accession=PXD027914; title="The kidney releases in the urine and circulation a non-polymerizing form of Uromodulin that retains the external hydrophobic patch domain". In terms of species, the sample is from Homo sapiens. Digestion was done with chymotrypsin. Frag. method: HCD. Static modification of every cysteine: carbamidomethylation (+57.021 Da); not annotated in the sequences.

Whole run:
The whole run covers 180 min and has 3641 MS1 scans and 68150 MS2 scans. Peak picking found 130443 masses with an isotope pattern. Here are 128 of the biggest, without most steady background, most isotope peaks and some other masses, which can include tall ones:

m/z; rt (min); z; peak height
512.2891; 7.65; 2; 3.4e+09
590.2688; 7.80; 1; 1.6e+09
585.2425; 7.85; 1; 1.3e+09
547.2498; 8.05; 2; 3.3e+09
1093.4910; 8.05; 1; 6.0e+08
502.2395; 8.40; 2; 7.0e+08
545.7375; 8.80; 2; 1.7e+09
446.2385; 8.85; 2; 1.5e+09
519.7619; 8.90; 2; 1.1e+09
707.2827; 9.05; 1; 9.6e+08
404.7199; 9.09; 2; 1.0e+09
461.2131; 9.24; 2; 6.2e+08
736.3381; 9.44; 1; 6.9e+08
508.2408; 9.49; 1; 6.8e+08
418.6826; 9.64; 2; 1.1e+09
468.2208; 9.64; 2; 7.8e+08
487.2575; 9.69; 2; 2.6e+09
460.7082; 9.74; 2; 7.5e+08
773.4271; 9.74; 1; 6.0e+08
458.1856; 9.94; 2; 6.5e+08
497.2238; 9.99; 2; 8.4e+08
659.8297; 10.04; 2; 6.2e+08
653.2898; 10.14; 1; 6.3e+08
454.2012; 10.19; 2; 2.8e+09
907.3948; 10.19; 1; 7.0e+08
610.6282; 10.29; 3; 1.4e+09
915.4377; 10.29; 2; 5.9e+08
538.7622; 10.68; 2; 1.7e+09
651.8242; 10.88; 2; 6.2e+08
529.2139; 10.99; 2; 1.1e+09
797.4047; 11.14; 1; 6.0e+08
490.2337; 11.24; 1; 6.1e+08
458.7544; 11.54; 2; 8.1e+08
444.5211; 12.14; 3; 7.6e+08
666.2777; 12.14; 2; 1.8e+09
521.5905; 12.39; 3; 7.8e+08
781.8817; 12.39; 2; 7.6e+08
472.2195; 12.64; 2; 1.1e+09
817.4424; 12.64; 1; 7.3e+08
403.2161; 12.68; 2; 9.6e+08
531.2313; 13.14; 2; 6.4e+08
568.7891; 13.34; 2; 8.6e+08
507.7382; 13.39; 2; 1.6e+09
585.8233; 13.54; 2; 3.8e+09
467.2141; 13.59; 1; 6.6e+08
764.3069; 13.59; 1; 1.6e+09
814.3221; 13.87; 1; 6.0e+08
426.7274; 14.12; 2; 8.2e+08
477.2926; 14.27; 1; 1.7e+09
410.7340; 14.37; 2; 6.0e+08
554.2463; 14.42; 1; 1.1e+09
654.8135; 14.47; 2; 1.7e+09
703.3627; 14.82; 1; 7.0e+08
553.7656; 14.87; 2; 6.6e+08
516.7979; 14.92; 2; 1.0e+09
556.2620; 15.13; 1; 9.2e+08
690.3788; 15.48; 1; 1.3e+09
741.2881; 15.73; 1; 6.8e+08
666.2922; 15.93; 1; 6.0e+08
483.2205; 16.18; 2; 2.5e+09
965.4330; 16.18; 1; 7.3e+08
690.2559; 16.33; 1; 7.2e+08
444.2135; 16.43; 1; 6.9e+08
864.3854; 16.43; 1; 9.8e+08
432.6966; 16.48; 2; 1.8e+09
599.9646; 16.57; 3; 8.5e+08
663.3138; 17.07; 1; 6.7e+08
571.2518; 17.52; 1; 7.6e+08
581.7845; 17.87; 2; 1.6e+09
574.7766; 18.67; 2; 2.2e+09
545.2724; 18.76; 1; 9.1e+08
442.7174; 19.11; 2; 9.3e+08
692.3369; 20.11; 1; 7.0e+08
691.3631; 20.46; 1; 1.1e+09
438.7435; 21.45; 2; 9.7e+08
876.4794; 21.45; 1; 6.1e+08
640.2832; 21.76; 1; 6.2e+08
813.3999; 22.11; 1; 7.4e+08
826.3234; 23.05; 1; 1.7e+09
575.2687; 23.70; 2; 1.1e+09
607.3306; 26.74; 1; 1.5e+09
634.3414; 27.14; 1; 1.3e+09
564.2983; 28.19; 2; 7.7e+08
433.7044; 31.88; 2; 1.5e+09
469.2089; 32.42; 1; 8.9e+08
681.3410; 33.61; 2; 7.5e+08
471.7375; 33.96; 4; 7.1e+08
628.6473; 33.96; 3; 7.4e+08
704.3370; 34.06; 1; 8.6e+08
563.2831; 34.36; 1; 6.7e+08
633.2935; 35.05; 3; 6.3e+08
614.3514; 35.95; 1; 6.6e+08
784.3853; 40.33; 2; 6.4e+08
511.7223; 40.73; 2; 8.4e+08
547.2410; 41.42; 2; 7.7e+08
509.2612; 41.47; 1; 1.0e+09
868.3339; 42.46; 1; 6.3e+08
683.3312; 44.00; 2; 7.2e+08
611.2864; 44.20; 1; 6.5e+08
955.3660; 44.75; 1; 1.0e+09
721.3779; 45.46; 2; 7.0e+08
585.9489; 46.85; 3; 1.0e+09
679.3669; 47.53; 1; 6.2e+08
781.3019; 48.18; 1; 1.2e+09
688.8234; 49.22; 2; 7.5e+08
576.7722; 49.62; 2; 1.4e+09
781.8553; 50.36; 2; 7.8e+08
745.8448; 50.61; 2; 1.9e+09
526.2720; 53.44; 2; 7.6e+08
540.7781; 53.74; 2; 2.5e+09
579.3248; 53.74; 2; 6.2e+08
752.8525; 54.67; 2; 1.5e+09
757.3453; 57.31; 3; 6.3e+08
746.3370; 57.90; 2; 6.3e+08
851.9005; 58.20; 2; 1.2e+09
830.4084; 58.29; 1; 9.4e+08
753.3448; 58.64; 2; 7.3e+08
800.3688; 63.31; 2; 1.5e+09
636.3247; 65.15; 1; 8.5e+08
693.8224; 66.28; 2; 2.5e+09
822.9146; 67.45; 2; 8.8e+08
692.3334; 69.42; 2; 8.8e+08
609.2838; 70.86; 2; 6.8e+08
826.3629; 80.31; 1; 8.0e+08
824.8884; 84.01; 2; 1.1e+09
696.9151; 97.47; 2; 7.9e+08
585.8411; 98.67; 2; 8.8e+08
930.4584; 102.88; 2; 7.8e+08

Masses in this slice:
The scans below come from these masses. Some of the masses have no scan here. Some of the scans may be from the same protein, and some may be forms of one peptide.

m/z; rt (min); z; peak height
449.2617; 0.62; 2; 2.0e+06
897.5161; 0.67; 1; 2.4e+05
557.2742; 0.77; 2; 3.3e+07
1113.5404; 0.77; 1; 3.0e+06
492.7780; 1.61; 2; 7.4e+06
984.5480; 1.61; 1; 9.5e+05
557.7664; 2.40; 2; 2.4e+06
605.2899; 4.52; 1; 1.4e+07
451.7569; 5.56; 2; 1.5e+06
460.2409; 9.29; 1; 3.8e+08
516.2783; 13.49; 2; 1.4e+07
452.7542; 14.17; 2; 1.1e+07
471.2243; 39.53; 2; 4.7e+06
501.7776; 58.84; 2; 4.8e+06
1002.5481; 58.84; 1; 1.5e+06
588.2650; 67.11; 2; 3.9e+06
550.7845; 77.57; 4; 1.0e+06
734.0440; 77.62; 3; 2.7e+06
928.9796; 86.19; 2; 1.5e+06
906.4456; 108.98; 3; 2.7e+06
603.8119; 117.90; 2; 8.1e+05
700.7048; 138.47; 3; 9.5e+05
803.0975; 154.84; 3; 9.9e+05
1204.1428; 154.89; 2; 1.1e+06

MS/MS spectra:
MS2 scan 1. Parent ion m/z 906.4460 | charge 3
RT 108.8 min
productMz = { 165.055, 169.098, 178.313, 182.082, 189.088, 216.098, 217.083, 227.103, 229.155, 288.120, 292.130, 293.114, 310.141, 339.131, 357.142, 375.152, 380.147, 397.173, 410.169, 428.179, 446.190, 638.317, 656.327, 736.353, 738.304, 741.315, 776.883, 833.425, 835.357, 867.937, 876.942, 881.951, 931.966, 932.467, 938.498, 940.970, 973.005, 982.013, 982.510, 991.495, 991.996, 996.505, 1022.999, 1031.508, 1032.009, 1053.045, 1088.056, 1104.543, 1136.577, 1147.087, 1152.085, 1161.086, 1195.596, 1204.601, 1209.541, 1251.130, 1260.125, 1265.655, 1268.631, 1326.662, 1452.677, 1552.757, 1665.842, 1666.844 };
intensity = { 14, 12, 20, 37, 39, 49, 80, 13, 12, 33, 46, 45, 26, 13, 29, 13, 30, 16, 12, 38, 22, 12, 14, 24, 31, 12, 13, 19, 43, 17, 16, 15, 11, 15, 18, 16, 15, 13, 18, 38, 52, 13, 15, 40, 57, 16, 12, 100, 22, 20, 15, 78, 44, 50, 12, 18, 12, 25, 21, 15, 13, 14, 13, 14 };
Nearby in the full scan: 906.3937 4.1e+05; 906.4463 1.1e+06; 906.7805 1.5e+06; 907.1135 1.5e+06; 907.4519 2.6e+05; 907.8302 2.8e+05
Hits: {"SEASAPIPHDGNLYPRLYPELSQY": "99%"}
Assignments:
int AP	169.098
y1	182.082
a2	189.088
int SQ	216.098
b2	217.083
int PE	227.103
b3	288.120
y2-H2O	292.130
y2-NH3	293.114
y2	310.141
b4-H2O	357.142
b4	375.152
y3-NH3	380.147
y3	397.173
b5-H2O	428.179
b5	446.190
b7-H2O	638.317
b7	656.327
y6	736.353
b18(2+)	991.495
b18(2+)+i	991.996
y17-NH3(2+)	1022.999
y17(2+)	1031.508
y17(2+)+i	1032.009
y18(2+)	1088.056
b20(2+)	1104.543
y19(2+)	1136.577
b21-H2O(2+)	1152.085
b21(2+)	1161.086
b22-H2O(2+)	1195.596
b22(2+)	1204.601
y22(2+)	1251.130
b23-NH3(2+)	1260.125
y10	1265.655
b23(2+)	1268.631
b14	1452.677

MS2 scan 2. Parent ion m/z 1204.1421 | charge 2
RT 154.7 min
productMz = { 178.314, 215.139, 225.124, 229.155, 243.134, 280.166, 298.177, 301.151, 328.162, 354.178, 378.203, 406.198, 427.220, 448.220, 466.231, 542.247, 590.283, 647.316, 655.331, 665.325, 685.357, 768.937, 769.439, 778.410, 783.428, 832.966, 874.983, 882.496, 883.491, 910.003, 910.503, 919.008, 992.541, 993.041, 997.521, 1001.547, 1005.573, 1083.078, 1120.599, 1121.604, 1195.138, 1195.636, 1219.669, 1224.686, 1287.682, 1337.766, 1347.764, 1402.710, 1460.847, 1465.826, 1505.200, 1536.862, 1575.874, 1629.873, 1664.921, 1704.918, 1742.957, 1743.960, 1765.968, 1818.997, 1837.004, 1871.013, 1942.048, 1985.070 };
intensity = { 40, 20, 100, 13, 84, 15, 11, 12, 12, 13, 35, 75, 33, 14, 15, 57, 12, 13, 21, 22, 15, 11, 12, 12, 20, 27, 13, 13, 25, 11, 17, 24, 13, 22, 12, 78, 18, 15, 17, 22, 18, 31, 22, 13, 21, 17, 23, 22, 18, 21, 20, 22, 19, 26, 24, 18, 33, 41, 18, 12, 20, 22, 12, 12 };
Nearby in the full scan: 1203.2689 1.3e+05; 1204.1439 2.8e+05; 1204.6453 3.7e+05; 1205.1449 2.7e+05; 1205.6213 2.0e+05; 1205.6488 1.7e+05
Hits: {"[Acetyl]-SLYPSLEDLKVDKVIQAQTAF": "99%"}
Assignments:
a2	215.139
b2-H2O	225.124
b2	243.134
int PSL-H2O	280.166
int PSL	298.177
int AQT	301.151
int QAQ	328.162
a3	378.203
b3	406.198
int PSLE	427.220
y4-H2O	448.220
y4	466.231
int PSLED	542.247
b5	590.283
y6-H2O	647.316
int PSLEDL	655.331
y6	665.325
b6-H2O	685.357
y7	778.410
y18-H2O(2+)	992.541
y18-NH3(2+)	993.041
y18(2+)	1001.547
y9	1005.573
y19(2+)	1083.078
y10	1120.599
b20(2+)	1121.604
prec-H2O(2+)	1195.138
prec-NH3(2+)	1195.636
y11	1219.669
b11	1287.682
y12	1347.764
b12	1402.710
y13	1460.847
y14	1575.874
b14	1629.873
y15	1704.918
b15	1742.957
b15+i	1743.960
b16	1871.013
b17	1942.048
y18-NH3	1985.070

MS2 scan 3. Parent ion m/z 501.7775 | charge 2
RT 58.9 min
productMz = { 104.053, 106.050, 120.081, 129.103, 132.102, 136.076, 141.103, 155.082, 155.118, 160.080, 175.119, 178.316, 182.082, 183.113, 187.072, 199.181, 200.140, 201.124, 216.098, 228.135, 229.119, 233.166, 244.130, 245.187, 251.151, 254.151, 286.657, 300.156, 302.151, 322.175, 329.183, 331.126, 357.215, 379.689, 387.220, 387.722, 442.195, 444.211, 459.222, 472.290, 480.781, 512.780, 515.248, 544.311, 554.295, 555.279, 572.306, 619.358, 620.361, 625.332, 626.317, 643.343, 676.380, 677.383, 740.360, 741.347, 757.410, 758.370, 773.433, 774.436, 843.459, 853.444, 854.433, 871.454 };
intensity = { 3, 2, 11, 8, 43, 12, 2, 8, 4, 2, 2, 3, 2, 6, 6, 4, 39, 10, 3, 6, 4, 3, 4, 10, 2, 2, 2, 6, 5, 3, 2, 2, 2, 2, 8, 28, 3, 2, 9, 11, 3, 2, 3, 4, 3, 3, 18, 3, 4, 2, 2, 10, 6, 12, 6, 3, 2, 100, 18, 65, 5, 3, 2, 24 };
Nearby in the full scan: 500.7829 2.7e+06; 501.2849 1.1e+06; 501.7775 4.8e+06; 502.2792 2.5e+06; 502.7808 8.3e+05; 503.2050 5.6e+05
Hits: {"KDSQIADIL": "99%"}
Assignments:
y1	132.102
int AD	187.072
int DI-CO	201.124
int SQ	216.098
int DI	229.119
b2	244.130
y2	245.187
b5(2+)	286.657
int IAD	300.156
b6(2+)	322.175
int SQI	329.183
int DSQ	331.126
b7(2+)	379.689
b4-NH3	442.195
int DSQI	444.211
b4	459.222
a5	544.311
b5-H2O	554.295
b5-NH3	555.279
b5	572.306
b6-H2O	625.332
b6-NH3	626.317
b6	643.343
b7-H2O	740.360
b7-NH3	741.347
b7	758.370
a8	843.459
b8-H2O	853.444
b8-NH3	854.433
b8	871.454

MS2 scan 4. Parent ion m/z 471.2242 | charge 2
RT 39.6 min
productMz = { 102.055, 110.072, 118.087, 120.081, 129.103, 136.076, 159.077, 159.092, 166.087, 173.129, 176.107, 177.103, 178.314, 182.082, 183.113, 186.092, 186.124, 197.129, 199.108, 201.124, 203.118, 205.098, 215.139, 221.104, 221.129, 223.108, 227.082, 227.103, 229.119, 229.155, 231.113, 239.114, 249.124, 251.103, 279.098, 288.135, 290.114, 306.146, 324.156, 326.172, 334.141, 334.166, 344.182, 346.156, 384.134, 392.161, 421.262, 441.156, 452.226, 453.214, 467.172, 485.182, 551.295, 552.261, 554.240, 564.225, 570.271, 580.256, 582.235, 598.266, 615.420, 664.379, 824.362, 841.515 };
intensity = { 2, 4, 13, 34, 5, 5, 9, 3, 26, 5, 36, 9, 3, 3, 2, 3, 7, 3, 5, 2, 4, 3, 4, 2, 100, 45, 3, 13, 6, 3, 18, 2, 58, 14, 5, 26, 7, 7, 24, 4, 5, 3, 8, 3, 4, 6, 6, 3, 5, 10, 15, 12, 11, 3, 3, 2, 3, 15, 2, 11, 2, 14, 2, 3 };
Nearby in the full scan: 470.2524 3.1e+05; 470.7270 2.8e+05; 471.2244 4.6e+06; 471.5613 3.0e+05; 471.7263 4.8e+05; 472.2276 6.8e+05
Hits: {"MDHTIPEV": "65%"}
Assignments:
imm(E)	102.055
imm(H)	110.072
y1	118.087
y2-H2O	229.119
y3-H2O	326.172
y3	344.182
b3	384.134
b4-H2O	467.172
b4	485.182
a5	570.271
b5-H2O	580.256
b5	598.266
b7	824.362

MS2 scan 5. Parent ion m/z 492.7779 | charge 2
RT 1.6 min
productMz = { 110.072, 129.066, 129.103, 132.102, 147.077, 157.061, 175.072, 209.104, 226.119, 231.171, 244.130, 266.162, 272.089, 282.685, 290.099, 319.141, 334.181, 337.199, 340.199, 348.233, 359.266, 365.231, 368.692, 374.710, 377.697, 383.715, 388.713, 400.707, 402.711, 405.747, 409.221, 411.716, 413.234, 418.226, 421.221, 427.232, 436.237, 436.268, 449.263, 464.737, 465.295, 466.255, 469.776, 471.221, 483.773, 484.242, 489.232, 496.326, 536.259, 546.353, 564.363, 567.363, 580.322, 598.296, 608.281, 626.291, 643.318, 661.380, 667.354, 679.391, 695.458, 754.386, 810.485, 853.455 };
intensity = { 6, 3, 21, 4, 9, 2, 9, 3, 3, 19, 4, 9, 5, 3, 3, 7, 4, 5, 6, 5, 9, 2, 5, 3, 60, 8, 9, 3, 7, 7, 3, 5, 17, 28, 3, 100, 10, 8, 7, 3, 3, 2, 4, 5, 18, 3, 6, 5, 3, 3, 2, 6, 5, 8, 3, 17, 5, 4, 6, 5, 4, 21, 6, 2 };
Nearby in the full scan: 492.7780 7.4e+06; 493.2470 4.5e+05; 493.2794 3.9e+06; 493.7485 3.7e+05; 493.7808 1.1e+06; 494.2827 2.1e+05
Hits: {"SSDKAHKVL": "99%"}
Assignments:
imm(H)	110.072
y1	132.102
a2	147.077
b2-H2O	157.061
b2	175.072
int AH	209.104
y2	231.171
int DK	244.130
int HK	266.162
b3-H2O	272.089
b3	290.099
int KAH	337.199
y6(2+)	348.233
y3	359.266
int HKV	365.231
b7-H2O(2+)	368.692
b7(2+)	377.697
y7(2+)	405.747
b8-H2O(2+)	418.226
b8(2+)	427.232
int AHKV	436.268
y8(2+)	449.263
int KAHK	465.295
b5-H2O	471.221
prec-H2O(2+)	483.773
b5	489.232
y4	496.326
y5	567.363
a6	598.296
b6-H2O	608.281
b6	626.291
y6	695.458
b7	754.386
y7	810.485
b8	853.455

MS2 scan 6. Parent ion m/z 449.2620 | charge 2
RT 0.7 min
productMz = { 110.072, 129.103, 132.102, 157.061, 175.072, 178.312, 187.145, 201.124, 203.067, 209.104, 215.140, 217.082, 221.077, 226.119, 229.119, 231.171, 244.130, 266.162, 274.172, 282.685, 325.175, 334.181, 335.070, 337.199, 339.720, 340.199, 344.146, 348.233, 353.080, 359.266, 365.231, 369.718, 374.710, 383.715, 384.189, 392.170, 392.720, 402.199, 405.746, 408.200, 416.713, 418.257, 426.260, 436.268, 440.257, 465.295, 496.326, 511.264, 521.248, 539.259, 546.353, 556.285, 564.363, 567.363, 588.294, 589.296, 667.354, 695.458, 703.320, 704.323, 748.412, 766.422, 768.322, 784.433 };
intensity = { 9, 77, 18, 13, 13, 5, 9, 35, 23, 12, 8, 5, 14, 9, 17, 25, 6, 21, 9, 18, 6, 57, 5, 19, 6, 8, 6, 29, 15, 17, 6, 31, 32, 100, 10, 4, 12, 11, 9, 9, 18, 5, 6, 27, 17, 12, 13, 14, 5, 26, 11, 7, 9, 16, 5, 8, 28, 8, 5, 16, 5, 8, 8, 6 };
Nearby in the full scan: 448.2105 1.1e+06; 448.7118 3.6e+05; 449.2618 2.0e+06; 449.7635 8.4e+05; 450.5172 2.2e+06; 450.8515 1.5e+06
Compared with scan 5, this peptide measures about 87.03 Da lighter. Shared peaks include scan 5's y1, y2, y3, y4, y5, y6, y6(2+) and y7(2+). Shifted by that mass, divided by the ion's charge: that scan's b3 to 203.067 (b2 here), b5 to 402.199 (b4 here), b6 to 539.259 (b5 here), b7 to 667.354 (b6 here), b7(2+) to 334.181 (b6(2+) here).
Hits: {"SDKAHKVL": "99%"}
Assignments:
imm(H)	110.072
y1	132.102
a2	175.072
b2	203.067
int AH	209.104
y2	231.171
int DK	244.130
int HK	266.162
b6-H2O(2+)	325.175
b6(2+)	334.181
int KAH	337.199
y6-NH3(2+)	339.720
y6(2+)	348.233
y3	359.266
int HKV	365.231
b7-H2O(2+)	374.710
b7(2+)	383.715
b4-H2O	384.189
b4	402.199
y7(2+)	405.746
int AHKV	436.268
prec-H2O(2+)	440.257
int KAHK	465.295
y4	496.326
a5	511.264
b5-H2O	521.248
b5	539.259
y5	567.363
b6	667.354
y6	695.458
b7-H2O	748.412
b7	766.422

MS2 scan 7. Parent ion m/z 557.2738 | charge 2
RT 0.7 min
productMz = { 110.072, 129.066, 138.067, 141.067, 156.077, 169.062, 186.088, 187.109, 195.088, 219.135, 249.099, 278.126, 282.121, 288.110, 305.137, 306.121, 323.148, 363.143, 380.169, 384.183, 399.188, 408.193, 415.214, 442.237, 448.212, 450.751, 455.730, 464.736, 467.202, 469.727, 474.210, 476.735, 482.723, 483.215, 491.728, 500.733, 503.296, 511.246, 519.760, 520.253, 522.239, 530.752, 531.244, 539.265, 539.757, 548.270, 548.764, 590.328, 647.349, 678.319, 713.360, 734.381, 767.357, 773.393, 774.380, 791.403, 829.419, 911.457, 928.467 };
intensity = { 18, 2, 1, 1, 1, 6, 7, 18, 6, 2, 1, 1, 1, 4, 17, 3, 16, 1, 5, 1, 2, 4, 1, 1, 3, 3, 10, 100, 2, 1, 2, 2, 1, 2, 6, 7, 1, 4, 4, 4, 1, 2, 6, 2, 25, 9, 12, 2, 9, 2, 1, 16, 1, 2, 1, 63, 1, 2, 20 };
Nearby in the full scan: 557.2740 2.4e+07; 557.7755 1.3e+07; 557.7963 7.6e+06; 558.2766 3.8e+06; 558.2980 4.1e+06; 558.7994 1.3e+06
Hits: {"GQHGSGSRQSL": "99%"}
Assignments:
imm(H)	110.072
b2-NH3	169.062
b2	186.088
int HG	195.088
y2	219.135
int HGS	282.121
b3-H2O	305.137
b3-NH3	306.121
b3	323.148
b4-NH3	363.143
b4	380.169
b8(2+)	384.183
b9(2+)	448.212
y9-H2O(2+)	455.730
y9(2+)	464.736
b5	467.202
b10-H2O(2+)	482.723
b10-NH3(2+)	483.215
b10(2+)	491.728
y4	503.296
y10-H2O(2+)	519.760
y10-NH3(2+)	520.253
prec-H2O(2+)	548.270
prec-NH3(2+)	548.764
y5	590.328
y6	647.349
y7	734.381
b8	767.357
y8-H2O	773.393
y8-NH3	774.380
y8	791.403
y9	928.467

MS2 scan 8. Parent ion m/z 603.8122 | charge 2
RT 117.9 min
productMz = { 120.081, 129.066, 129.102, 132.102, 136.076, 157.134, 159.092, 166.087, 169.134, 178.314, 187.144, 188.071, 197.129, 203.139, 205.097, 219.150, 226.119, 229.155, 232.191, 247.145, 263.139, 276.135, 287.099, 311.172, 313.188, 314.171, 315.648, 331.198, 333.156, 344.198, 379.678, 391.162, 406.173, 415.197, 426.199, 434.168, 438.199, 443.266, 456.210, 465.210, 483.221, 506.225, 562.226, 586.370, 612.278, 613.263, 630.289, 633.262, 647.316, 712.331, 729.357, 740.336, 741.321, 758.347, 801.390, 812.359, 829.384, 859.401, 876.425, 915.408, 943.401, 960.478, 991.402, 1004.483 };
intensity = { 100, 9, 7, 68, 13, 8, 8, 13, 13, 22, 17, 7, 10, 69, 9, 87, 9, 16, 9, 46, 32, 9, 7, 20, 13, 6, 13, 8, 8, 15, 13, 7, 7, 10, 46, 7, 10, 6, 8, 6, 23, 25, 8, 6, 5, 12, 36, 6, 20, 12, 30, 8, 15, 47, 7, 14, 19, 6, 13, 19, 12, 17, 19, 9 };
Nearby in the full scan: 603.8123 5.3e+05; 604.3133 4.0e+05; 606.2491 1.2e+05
Hits: {"VFPVNDGFQAL": "99%"}
Assignments:
imm(F)	120.081
y1	132.102
int PV-CO	169.134
int PV	197.129
y2	203.139
int GF	205.097
a2	219.150
b2	247.145
int FQ	276.135
int NDG	287.099
int PVN	311.172
y3-H2O	313.188
y3-NH3	314.171
y3	331.198
int GFQ	333.156
b3	344.198
int PVND	426.199
int NDGF	434.168
b4	443.266
int PVNDG	483.221
int PVNDGF	630.289
b7-NH3	712.331
b7	729.357
b8-NH3	859.401
b8	876.425
y9	960.478
b9	1004.483

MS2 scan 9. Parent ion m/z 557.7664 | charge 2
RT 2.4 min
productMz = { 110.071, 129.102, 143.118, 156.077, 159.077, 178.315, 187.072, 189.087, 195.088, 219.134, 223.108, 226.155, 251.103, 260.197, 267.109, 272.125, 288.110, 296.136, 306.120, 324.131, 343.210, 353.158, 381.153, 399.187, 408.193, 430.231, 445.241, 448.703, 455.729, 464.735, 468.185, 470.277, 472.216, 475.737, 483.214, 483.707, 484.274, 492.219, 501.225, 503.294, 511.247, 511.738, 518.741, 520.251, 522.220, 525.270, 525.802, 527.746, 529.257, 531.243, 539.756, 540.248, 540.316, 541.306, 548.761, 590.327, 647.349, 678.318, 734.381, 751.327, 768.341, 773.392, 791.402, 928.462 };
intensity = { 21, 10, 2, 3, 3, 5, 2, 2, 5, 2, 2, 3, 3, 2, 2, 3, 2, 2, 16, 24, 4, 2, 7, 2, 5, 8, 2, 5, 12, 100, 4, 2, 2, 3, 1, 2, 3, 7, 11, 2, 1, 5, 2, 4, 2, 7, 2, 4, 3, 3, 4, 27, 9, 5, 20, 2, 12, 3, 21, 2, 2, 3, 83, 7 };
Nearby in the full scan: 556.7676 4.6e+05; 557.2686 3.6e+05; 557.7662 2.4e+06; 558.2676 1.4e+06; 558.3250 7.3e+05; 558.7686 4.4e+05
Compared with scan 7, the neutral mass is about 0.99 Da heavier. Recurring here: scan 7's y2, y4, y5, y6, y7, y8, y9 and y9(2+). Moved by the same mass: scan 7's b2 to 187.072, b3 to 324.131, b4 to 381.153, b5 to 468.185, b8 to 768.341.
Hits: {"GQ[Deamidated]HGSGSRQSL": "99%"}
Assignments:
imm(H)	110.071
a2	159.077
b2	187.072
int HG	195.088
y2	219.134
int Q[Deamidated]H	267.109
a3	296.136
b3-H2O	306.120
b3	324.131
a4	353.158
b4	381.153
b9(2+)	448.703
y9-H2O(2+)	455.729
y9(2+)	464.735
b5	468.185
b10-H2O(2+)	483.214
b10-NH3(2+)	483.707
b10(2+)	492.219
y4	503.294
y10-H2O(2+)	520.251
y10(2+)	529.257
prec-H2O(2+)	548.761
y5	590.327
y6	647.349
y7	734.381
b8	768.341
y8-H2O	773.392
y8	791.402
y9	928.462

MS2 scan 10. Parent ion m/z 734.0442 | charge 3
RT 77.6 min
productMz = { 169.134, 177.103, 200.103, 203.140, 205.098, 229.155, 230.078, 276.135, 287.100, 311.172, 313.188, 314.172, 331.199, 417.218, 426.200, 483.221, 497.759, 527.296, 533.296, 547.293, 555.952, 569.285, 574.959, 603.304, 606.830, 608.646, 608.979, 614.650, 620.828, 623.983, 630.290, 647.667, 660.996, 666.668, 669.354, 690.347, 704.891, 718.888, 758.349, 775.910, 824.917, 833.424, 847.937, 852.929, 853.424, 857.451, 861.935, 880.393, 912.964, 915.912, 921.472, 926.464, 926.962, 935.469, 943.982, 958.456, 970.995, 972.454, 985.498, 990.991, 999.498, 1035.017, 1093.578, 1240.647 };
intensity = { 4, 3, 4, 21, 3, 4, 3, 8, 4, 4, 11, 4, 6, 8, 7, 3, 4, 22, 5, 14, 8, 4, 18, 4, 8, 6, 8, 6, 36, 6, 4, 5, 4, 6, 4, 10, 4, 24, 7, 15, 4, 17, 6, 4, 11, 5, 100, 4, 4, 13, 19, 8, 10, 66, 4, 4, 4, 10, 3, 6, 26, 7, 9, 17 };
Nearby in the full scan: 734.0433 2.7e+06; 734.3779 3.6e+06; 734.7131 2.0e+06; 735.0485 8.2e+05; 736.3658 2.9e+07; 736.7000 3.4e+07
Relative to scan 8, this peptide measures about 993.50 Da heavier. Shared peaks include that scan's y2 and y3. Shifted by that mass: that scan's b2 to 1240.647 (b11 here).
Hits: {"ARIADSKDHVFPVNDGFQAL": "99%"}
Assignments:
int GF-CO	177.103
int QA	200.103
y2	203.140
int GF	205.098
int ND	230.078
int FQ	276.135
int NDG	287.100
int PVN	311.172
y3-H2O	313.188
y3-NH3	314.172
y3	331.199
int PVND	426.200
int PVNDG	483.221
b9(2+)	497.759
b5	527.296
b10(2+)	547.293
b11(2+)	620.828
int PVNDGF	630.290
b12(2+)	669.354
b13(2+)	718.888
b14(2+)	775.910
b15-NH3(2+)	824.917
b15(2+)	833.424
b16-H2O(2+)	852.929
b16-NH3(2+)	853.424
b8	857.451
b16(2+)	861.935
b17-H2O(2+)	926.464
b17-NH3(2+)	926.962
b17(2+)	935.469
b18-NH3(2+)	990.991
b18(2+)	999.498
b19(2+)	1035.017
b10	1093.578
b11	1240.647

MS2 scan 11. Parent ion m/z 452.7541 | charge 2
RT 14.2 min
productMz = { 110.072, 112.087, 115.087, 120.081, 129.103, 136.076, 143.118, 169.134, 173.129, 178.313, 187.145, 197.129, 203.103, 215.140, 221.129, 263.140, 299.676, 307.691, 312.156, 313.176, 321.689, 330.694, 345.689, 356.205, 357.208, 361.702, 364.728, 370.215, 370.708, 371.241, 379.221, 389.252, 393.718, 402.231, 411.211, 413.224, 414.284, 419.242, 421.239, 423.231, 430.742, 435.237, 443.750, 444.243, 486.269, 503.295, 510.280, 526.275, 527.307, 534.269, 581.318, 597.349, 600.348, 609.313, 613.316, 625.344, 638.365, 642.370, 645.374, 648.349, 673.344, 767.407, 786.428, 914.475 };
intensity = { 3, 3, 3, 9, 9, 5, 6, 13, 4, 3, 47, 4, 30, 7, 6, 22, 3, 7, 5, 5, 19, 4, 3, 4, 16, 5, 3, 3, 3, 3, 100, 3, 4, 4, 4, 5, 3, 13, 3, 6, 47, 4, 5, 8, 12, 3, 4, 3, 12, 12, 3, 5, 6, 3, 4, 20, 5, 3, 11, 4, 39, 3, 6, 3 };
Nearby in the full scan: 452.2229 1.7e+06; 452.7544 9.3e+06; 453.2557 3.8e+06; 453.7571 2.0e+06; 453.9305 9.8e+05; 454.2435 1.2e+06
Hits: {"TIRDRPF": "99%"}
Assignments:
imm(R-NH3)	112.087
imm(F)	120.081
a2	187.145
b2-H2O	197.129
b2	215.140
y2	263.140
b5-NH3(2+)	313.176
b5(2+)	321.689
y5(2+)	345.689
b6-NH3(2+)	361.702
b6(2+)	370.215
b3	371.241
y6-NH3(2+)	393.718
y6(2+)	402.231
y3	419.242
prec-H2O(2+)	443.750
prec-NH3(2+)	444.243
b4	486.269
y4	534.269
b5-NH3	625.344
b5	642.370
y5-NH3	673.344
y6-NH3	786.428

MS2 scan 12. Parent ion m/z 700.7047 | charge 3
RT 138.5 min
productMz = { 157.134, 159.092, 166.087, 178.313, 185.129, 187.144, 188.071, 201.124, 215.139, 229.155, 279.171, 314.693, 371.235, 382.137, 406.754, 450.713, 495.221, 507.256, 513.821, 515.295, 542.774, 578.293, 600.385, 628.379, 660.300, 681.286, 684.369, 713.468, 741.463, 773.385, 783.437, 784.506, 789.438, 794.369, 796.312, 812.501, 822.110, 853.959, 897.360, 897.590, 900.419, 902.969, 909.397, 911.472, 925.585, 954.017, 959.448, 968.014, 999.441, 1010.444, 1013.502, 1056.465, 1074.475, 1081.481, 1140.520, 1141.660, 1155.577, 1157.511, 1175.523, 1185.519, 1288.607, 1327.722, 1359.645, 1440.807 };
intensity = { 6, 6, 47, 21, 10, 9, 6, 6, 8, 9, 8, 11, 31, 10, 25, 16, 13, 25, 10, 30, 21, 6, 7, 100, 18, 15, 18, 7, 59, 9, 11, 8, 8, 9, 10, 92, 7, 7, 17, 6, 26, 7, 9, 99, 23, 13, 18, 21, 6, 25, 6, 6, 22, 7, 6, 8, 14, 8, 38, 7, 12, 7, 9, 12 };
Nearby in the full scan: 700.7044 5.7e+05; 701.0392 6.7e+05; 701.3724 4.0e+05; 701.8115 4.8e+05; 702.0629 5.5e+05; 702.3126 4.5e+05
Hits: {"RTASVIIALTDGELHEDLF": "99%"}
Assignments:
int IA-CO	157.134
y1	166.087
int IA	185.129
int LT-CO	187.144
int LT	215.139
y2	279.171
b6(2+)	314.693
b7(2+)	371.235
int HED	382.137
b8(2+)	406.754
int LHED	495.221
b10(2+)	513.821
b5	515.295
a6	600.385
b6	628.379
y5	660.300
a7	713.468
b7	741.463
y6	773.385
a8	784.506
b15(2+)	789.438
b8	812.501
b16(2+)	853.959
a9	897.590
b17(2+)	911.472
b9	925.585
y8	959.448
b18(2+)	968.014
y9-H2O	1056.465
y9	1074.475
b11	1141.660
y10-H2O	1157.511
y10	1175.523
y11	1288.607
b13	1327.722
y12	1359.645
b14	1440.807

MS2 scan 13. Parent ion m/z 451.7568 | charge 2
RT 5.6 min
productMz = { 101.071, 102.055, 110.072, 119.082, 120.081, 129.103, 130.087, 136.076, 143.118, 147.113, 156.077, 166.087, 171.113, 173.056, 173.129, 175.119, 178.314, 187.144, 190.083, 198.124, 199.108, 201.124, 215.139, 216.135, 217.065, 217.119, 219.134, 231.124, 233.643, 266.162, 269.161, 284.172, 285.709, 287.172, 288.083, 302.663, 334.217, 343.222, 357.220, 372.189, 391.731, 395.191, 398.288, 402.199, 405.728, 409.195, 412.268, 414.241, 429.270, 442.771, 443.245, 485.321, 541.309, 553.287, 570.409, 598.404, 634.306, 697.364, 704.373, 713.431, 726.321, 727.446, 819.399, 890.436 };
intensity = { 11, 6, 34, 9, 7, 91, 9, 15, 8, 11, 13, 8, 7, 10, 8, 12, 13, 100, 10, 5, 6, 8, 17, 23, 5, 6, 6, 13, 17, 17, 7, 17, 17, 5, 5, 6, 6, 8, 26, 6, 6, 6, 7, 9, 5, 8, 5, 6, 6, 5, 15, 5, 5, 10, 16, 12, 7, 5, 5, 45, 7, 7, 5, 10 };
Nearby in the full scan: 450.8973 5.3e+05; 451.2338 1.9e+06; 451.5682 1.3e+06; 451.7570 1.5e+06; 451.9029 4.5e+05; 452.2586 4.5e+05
Hits: {"RLKSIDNG": "70%", "KIRSLDNG": "30%"}
The evidence is split between these peptides.
Assignments for the first candidate:
y2-NH3	173.056
y2	190.083
y3-NH3	288.083
b6(2+)	357.220
b3	398.288
b7-NH3(2+)	405.728
b7(2+)	414.241
prec-NH3(2+)	443.245
b4	485.321
a5	570.409
b5	598.404
b6	713.431

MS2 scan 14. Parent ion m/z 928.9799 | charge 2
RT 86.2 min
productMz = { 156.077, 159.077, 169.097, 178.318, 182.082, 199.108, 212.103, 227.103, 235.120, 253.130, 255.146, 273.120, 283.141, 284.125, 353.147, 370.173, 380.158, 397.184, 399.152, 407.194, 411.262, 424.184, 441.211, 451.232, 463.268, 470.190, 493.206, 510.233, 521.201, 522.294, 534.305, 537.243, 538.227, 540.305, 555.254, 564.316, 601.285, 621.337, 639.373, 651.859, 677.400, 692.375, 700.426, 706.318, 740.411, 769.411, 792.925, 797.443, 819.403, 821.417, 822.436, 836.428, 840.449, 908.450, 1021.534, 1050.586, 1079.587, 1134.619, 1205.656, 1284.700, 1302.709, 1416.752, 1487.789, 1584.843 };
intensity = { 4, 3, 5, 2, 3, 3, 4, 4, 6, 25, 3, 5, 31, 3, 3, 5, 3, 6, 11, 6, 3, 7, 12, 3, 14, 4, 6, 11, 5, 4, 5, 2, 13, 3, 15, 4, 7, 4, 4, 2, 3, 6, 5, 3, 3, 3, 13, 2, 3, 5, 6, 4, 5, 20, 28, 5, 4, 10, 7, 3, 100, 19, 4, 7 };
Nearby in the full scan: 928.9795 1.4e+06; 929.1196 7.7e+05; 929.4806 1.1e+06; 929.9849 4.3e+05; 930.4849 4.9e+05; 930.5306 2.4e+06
Hits: {"SANPANPAILSEASAPIPH": "99%"}
Assignments:
y1	156.077
b2	159.077
int PA	169.097
int NP	212.103
y2-H2O	235.120
y2	253.130
b3	273.120
int ANP	283.141
b4-NH3	353.147
b4	370.173
int NPAN	397.184
b5-NH3	424.184
b5	441.211
int PANPA	451.232
y4	463.268
y5	534.305
b6-H2O	537.243
b6-NH3	538.227
b6	555.254
int PANPAI	564.316
y6	621.337
y13(2+)	651.859
y7	692.375
b8-NH3	706.318
y16(2+)	792.925
b9-NH3	819.403
y8	821.417
b9	836.428
y9	908.450
y10	1021.534
y11	1134.619
y12	1205.656
y13-H2O	1284.700
y13	1302.709
y14	1416.752
y15	1487.789
y16	1584.843

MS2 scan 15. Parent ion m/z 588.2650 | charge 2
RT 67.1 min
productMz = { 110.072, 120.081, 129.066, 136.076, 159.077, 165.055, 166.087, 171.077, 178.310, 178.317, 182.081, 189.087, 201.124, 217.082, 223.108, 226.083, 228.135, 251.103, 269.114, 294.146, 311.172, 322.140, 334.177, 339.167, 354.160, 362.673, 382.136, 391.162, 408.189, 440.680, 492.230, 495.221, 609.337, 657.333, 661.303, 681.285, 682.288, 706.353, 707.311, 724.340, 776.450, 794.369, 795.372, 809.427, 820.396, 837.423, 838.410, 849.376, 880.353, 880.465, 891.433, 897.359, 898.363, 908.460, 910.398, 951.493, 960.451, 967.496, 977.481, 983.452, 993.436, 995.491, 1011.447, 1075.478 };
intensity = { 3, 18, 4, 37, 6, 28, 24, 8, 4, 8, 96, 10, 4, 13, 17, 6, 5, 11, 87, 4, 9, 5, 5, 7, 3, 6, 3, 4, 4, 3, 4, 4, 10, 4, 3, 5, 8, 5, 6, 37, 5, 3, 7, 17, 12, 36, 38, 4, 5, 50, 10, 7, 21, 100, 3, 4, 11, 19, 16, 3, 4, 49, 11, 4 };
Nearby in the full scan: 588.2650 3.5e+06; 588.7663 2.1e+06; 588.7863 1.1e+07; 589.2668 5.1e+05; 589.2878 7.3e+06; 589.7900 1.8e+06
Hits: {"TDGELHEDLF": "80%"}
Assignments:
imm(H)	110.072
imm(F)	120.081
y1	166.087
a2	189.087
b2	217.082
b8	897.359

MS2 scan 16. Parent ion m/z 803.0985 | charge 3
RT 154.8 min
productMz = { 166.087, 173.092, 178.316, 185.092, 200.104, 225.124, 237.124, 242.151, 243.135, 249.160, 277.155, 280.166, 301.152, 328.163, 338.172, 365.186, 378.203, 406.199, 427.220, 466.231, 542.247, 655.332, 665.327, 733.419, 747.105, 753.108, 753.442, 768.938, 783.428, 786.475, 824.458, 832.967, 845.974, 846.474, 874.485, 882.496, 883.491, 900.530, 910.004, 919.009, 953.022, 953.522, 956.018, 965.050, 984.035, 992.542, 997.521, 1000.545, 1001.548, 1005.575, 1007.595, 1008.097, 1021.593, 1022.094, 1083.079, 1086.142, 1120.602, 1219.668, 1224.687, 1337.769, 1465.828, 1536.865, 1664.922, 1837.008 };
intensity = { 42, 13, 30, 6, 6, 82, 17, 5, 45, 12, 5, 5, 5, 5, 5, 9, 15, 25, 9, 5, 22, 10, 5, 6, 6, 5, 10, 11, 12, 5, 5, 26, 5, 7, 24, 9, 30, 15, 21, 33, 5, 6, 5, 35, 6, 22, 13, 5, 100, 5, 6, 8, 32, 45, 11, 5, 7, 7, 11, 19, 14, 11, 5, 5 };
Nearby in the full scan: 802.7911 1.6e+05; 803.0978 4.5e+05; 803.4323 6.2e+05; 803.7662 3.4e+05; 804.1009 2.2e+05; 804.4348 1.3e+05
Same neutral mass as scan 2, in a different charge state and at about the same time. Shared peaks include scan 2's b3, y4, y6, y9, y10, y11, y18(2+) and y19(2+).
Hits: {"[Acetyl]-SLYPSLEDLKVDKVIQAQTAF": "99%"}
Assignments:
y1	166.087
b2-H2O	225.124
y2	237.124
b2	243.135
int AQT	301.152
int QAQ	328.163
y3	338.172
a3	378.203
b3	406.199
int PSLE	427.220
y4	466.231
int PSLED	542.247
int PSLEDL	655.332
y6	665.327
y17(2+)	953.022
y17(2+)+i	953.522
y18-H2O(2+)	992.542
y18(2+)	1001.548
y9	1005.575
y19(2+)	1083.079
y10	1120.602
y11	1219.668

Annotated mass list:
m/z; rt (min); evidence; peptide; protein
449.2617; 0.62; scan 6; SDKAHKVL; SDCBP
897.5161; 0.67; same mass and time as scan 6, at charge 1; SDKAHKVL; SDCBP
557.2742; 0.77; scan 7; GQHGSGSRQSL; HRNR, a contaminant
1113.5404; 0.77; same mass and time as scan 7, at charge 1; GQHGSGSRQSL; HRNR, a contaminant
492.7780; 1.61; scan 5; SSDKAHKVL; SDCBP
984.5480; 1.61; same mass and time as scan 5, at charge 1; SSDKAHKVL; SDCBP
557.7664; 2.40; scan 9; GQ[Deamidated]HGSGSRQSL; HRNR, a contaminant
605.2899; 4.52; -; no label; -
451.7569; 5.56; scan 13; RLKSIDNG (uncertain); SDCBP, if the peptide is right
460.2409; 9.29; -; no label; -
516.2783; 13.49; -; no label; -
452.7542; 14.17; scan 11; TIRDRPF; SDCBP
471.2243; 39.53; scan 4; MDHTIPEV (uncertain); SDCBP, if the peptide is right
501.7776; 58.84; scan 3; KDSQIADIL; SDCBP
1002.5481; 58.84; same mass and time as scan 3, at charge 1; KDSQIADIL; SDCBP
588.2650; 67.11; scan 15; TDGELHEDLF (uncertain); ANTXR1, if the peptide is right
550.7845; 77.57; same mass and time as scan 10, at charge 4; ARIADSKDHVFPVNDGFQAL; ANTXR1
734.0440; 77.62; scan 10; ARIADSKDHVFPVNDGFQAL; ANTXR1
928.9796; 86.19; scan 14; SANPANPAILSEASAPIPH; SDCBP
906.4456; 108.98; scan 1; SEASAPIPHDGNLYPRLYPELSQY; SDCBP
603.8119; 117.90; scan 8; VFPVNDGFQAL; ANTXR1
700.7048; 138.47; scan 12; RTASVIIALTDGELHEDLF; ANTXR1
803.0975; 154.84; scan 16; [Acetyl]-SLYPSLEDLKVDKVIQAQTAF; SDCBP
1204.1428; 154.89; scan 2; [Acetyl]-SLYPSLEDLKVDKVIQAQTAF; SDCBP

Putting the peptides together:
- Scans 1, 2, 3, 5, 6, 11, 14 and 16: 7 peptides of Syntenin-1 (SDCBP, O00560). These scans cover residues 2-56, 170-178, 189-195 and 250-258 of its 298 residues. Scans 4 and 13 may belong here too.
- Scans 8, 10 and 12: 3 peptides of Anthrax toxin receptor 1 (ANTXR1, Q9H6X2). These scans cover residues 140-158 and 189-208 of its 564 residues. Scan 15 may belong here too.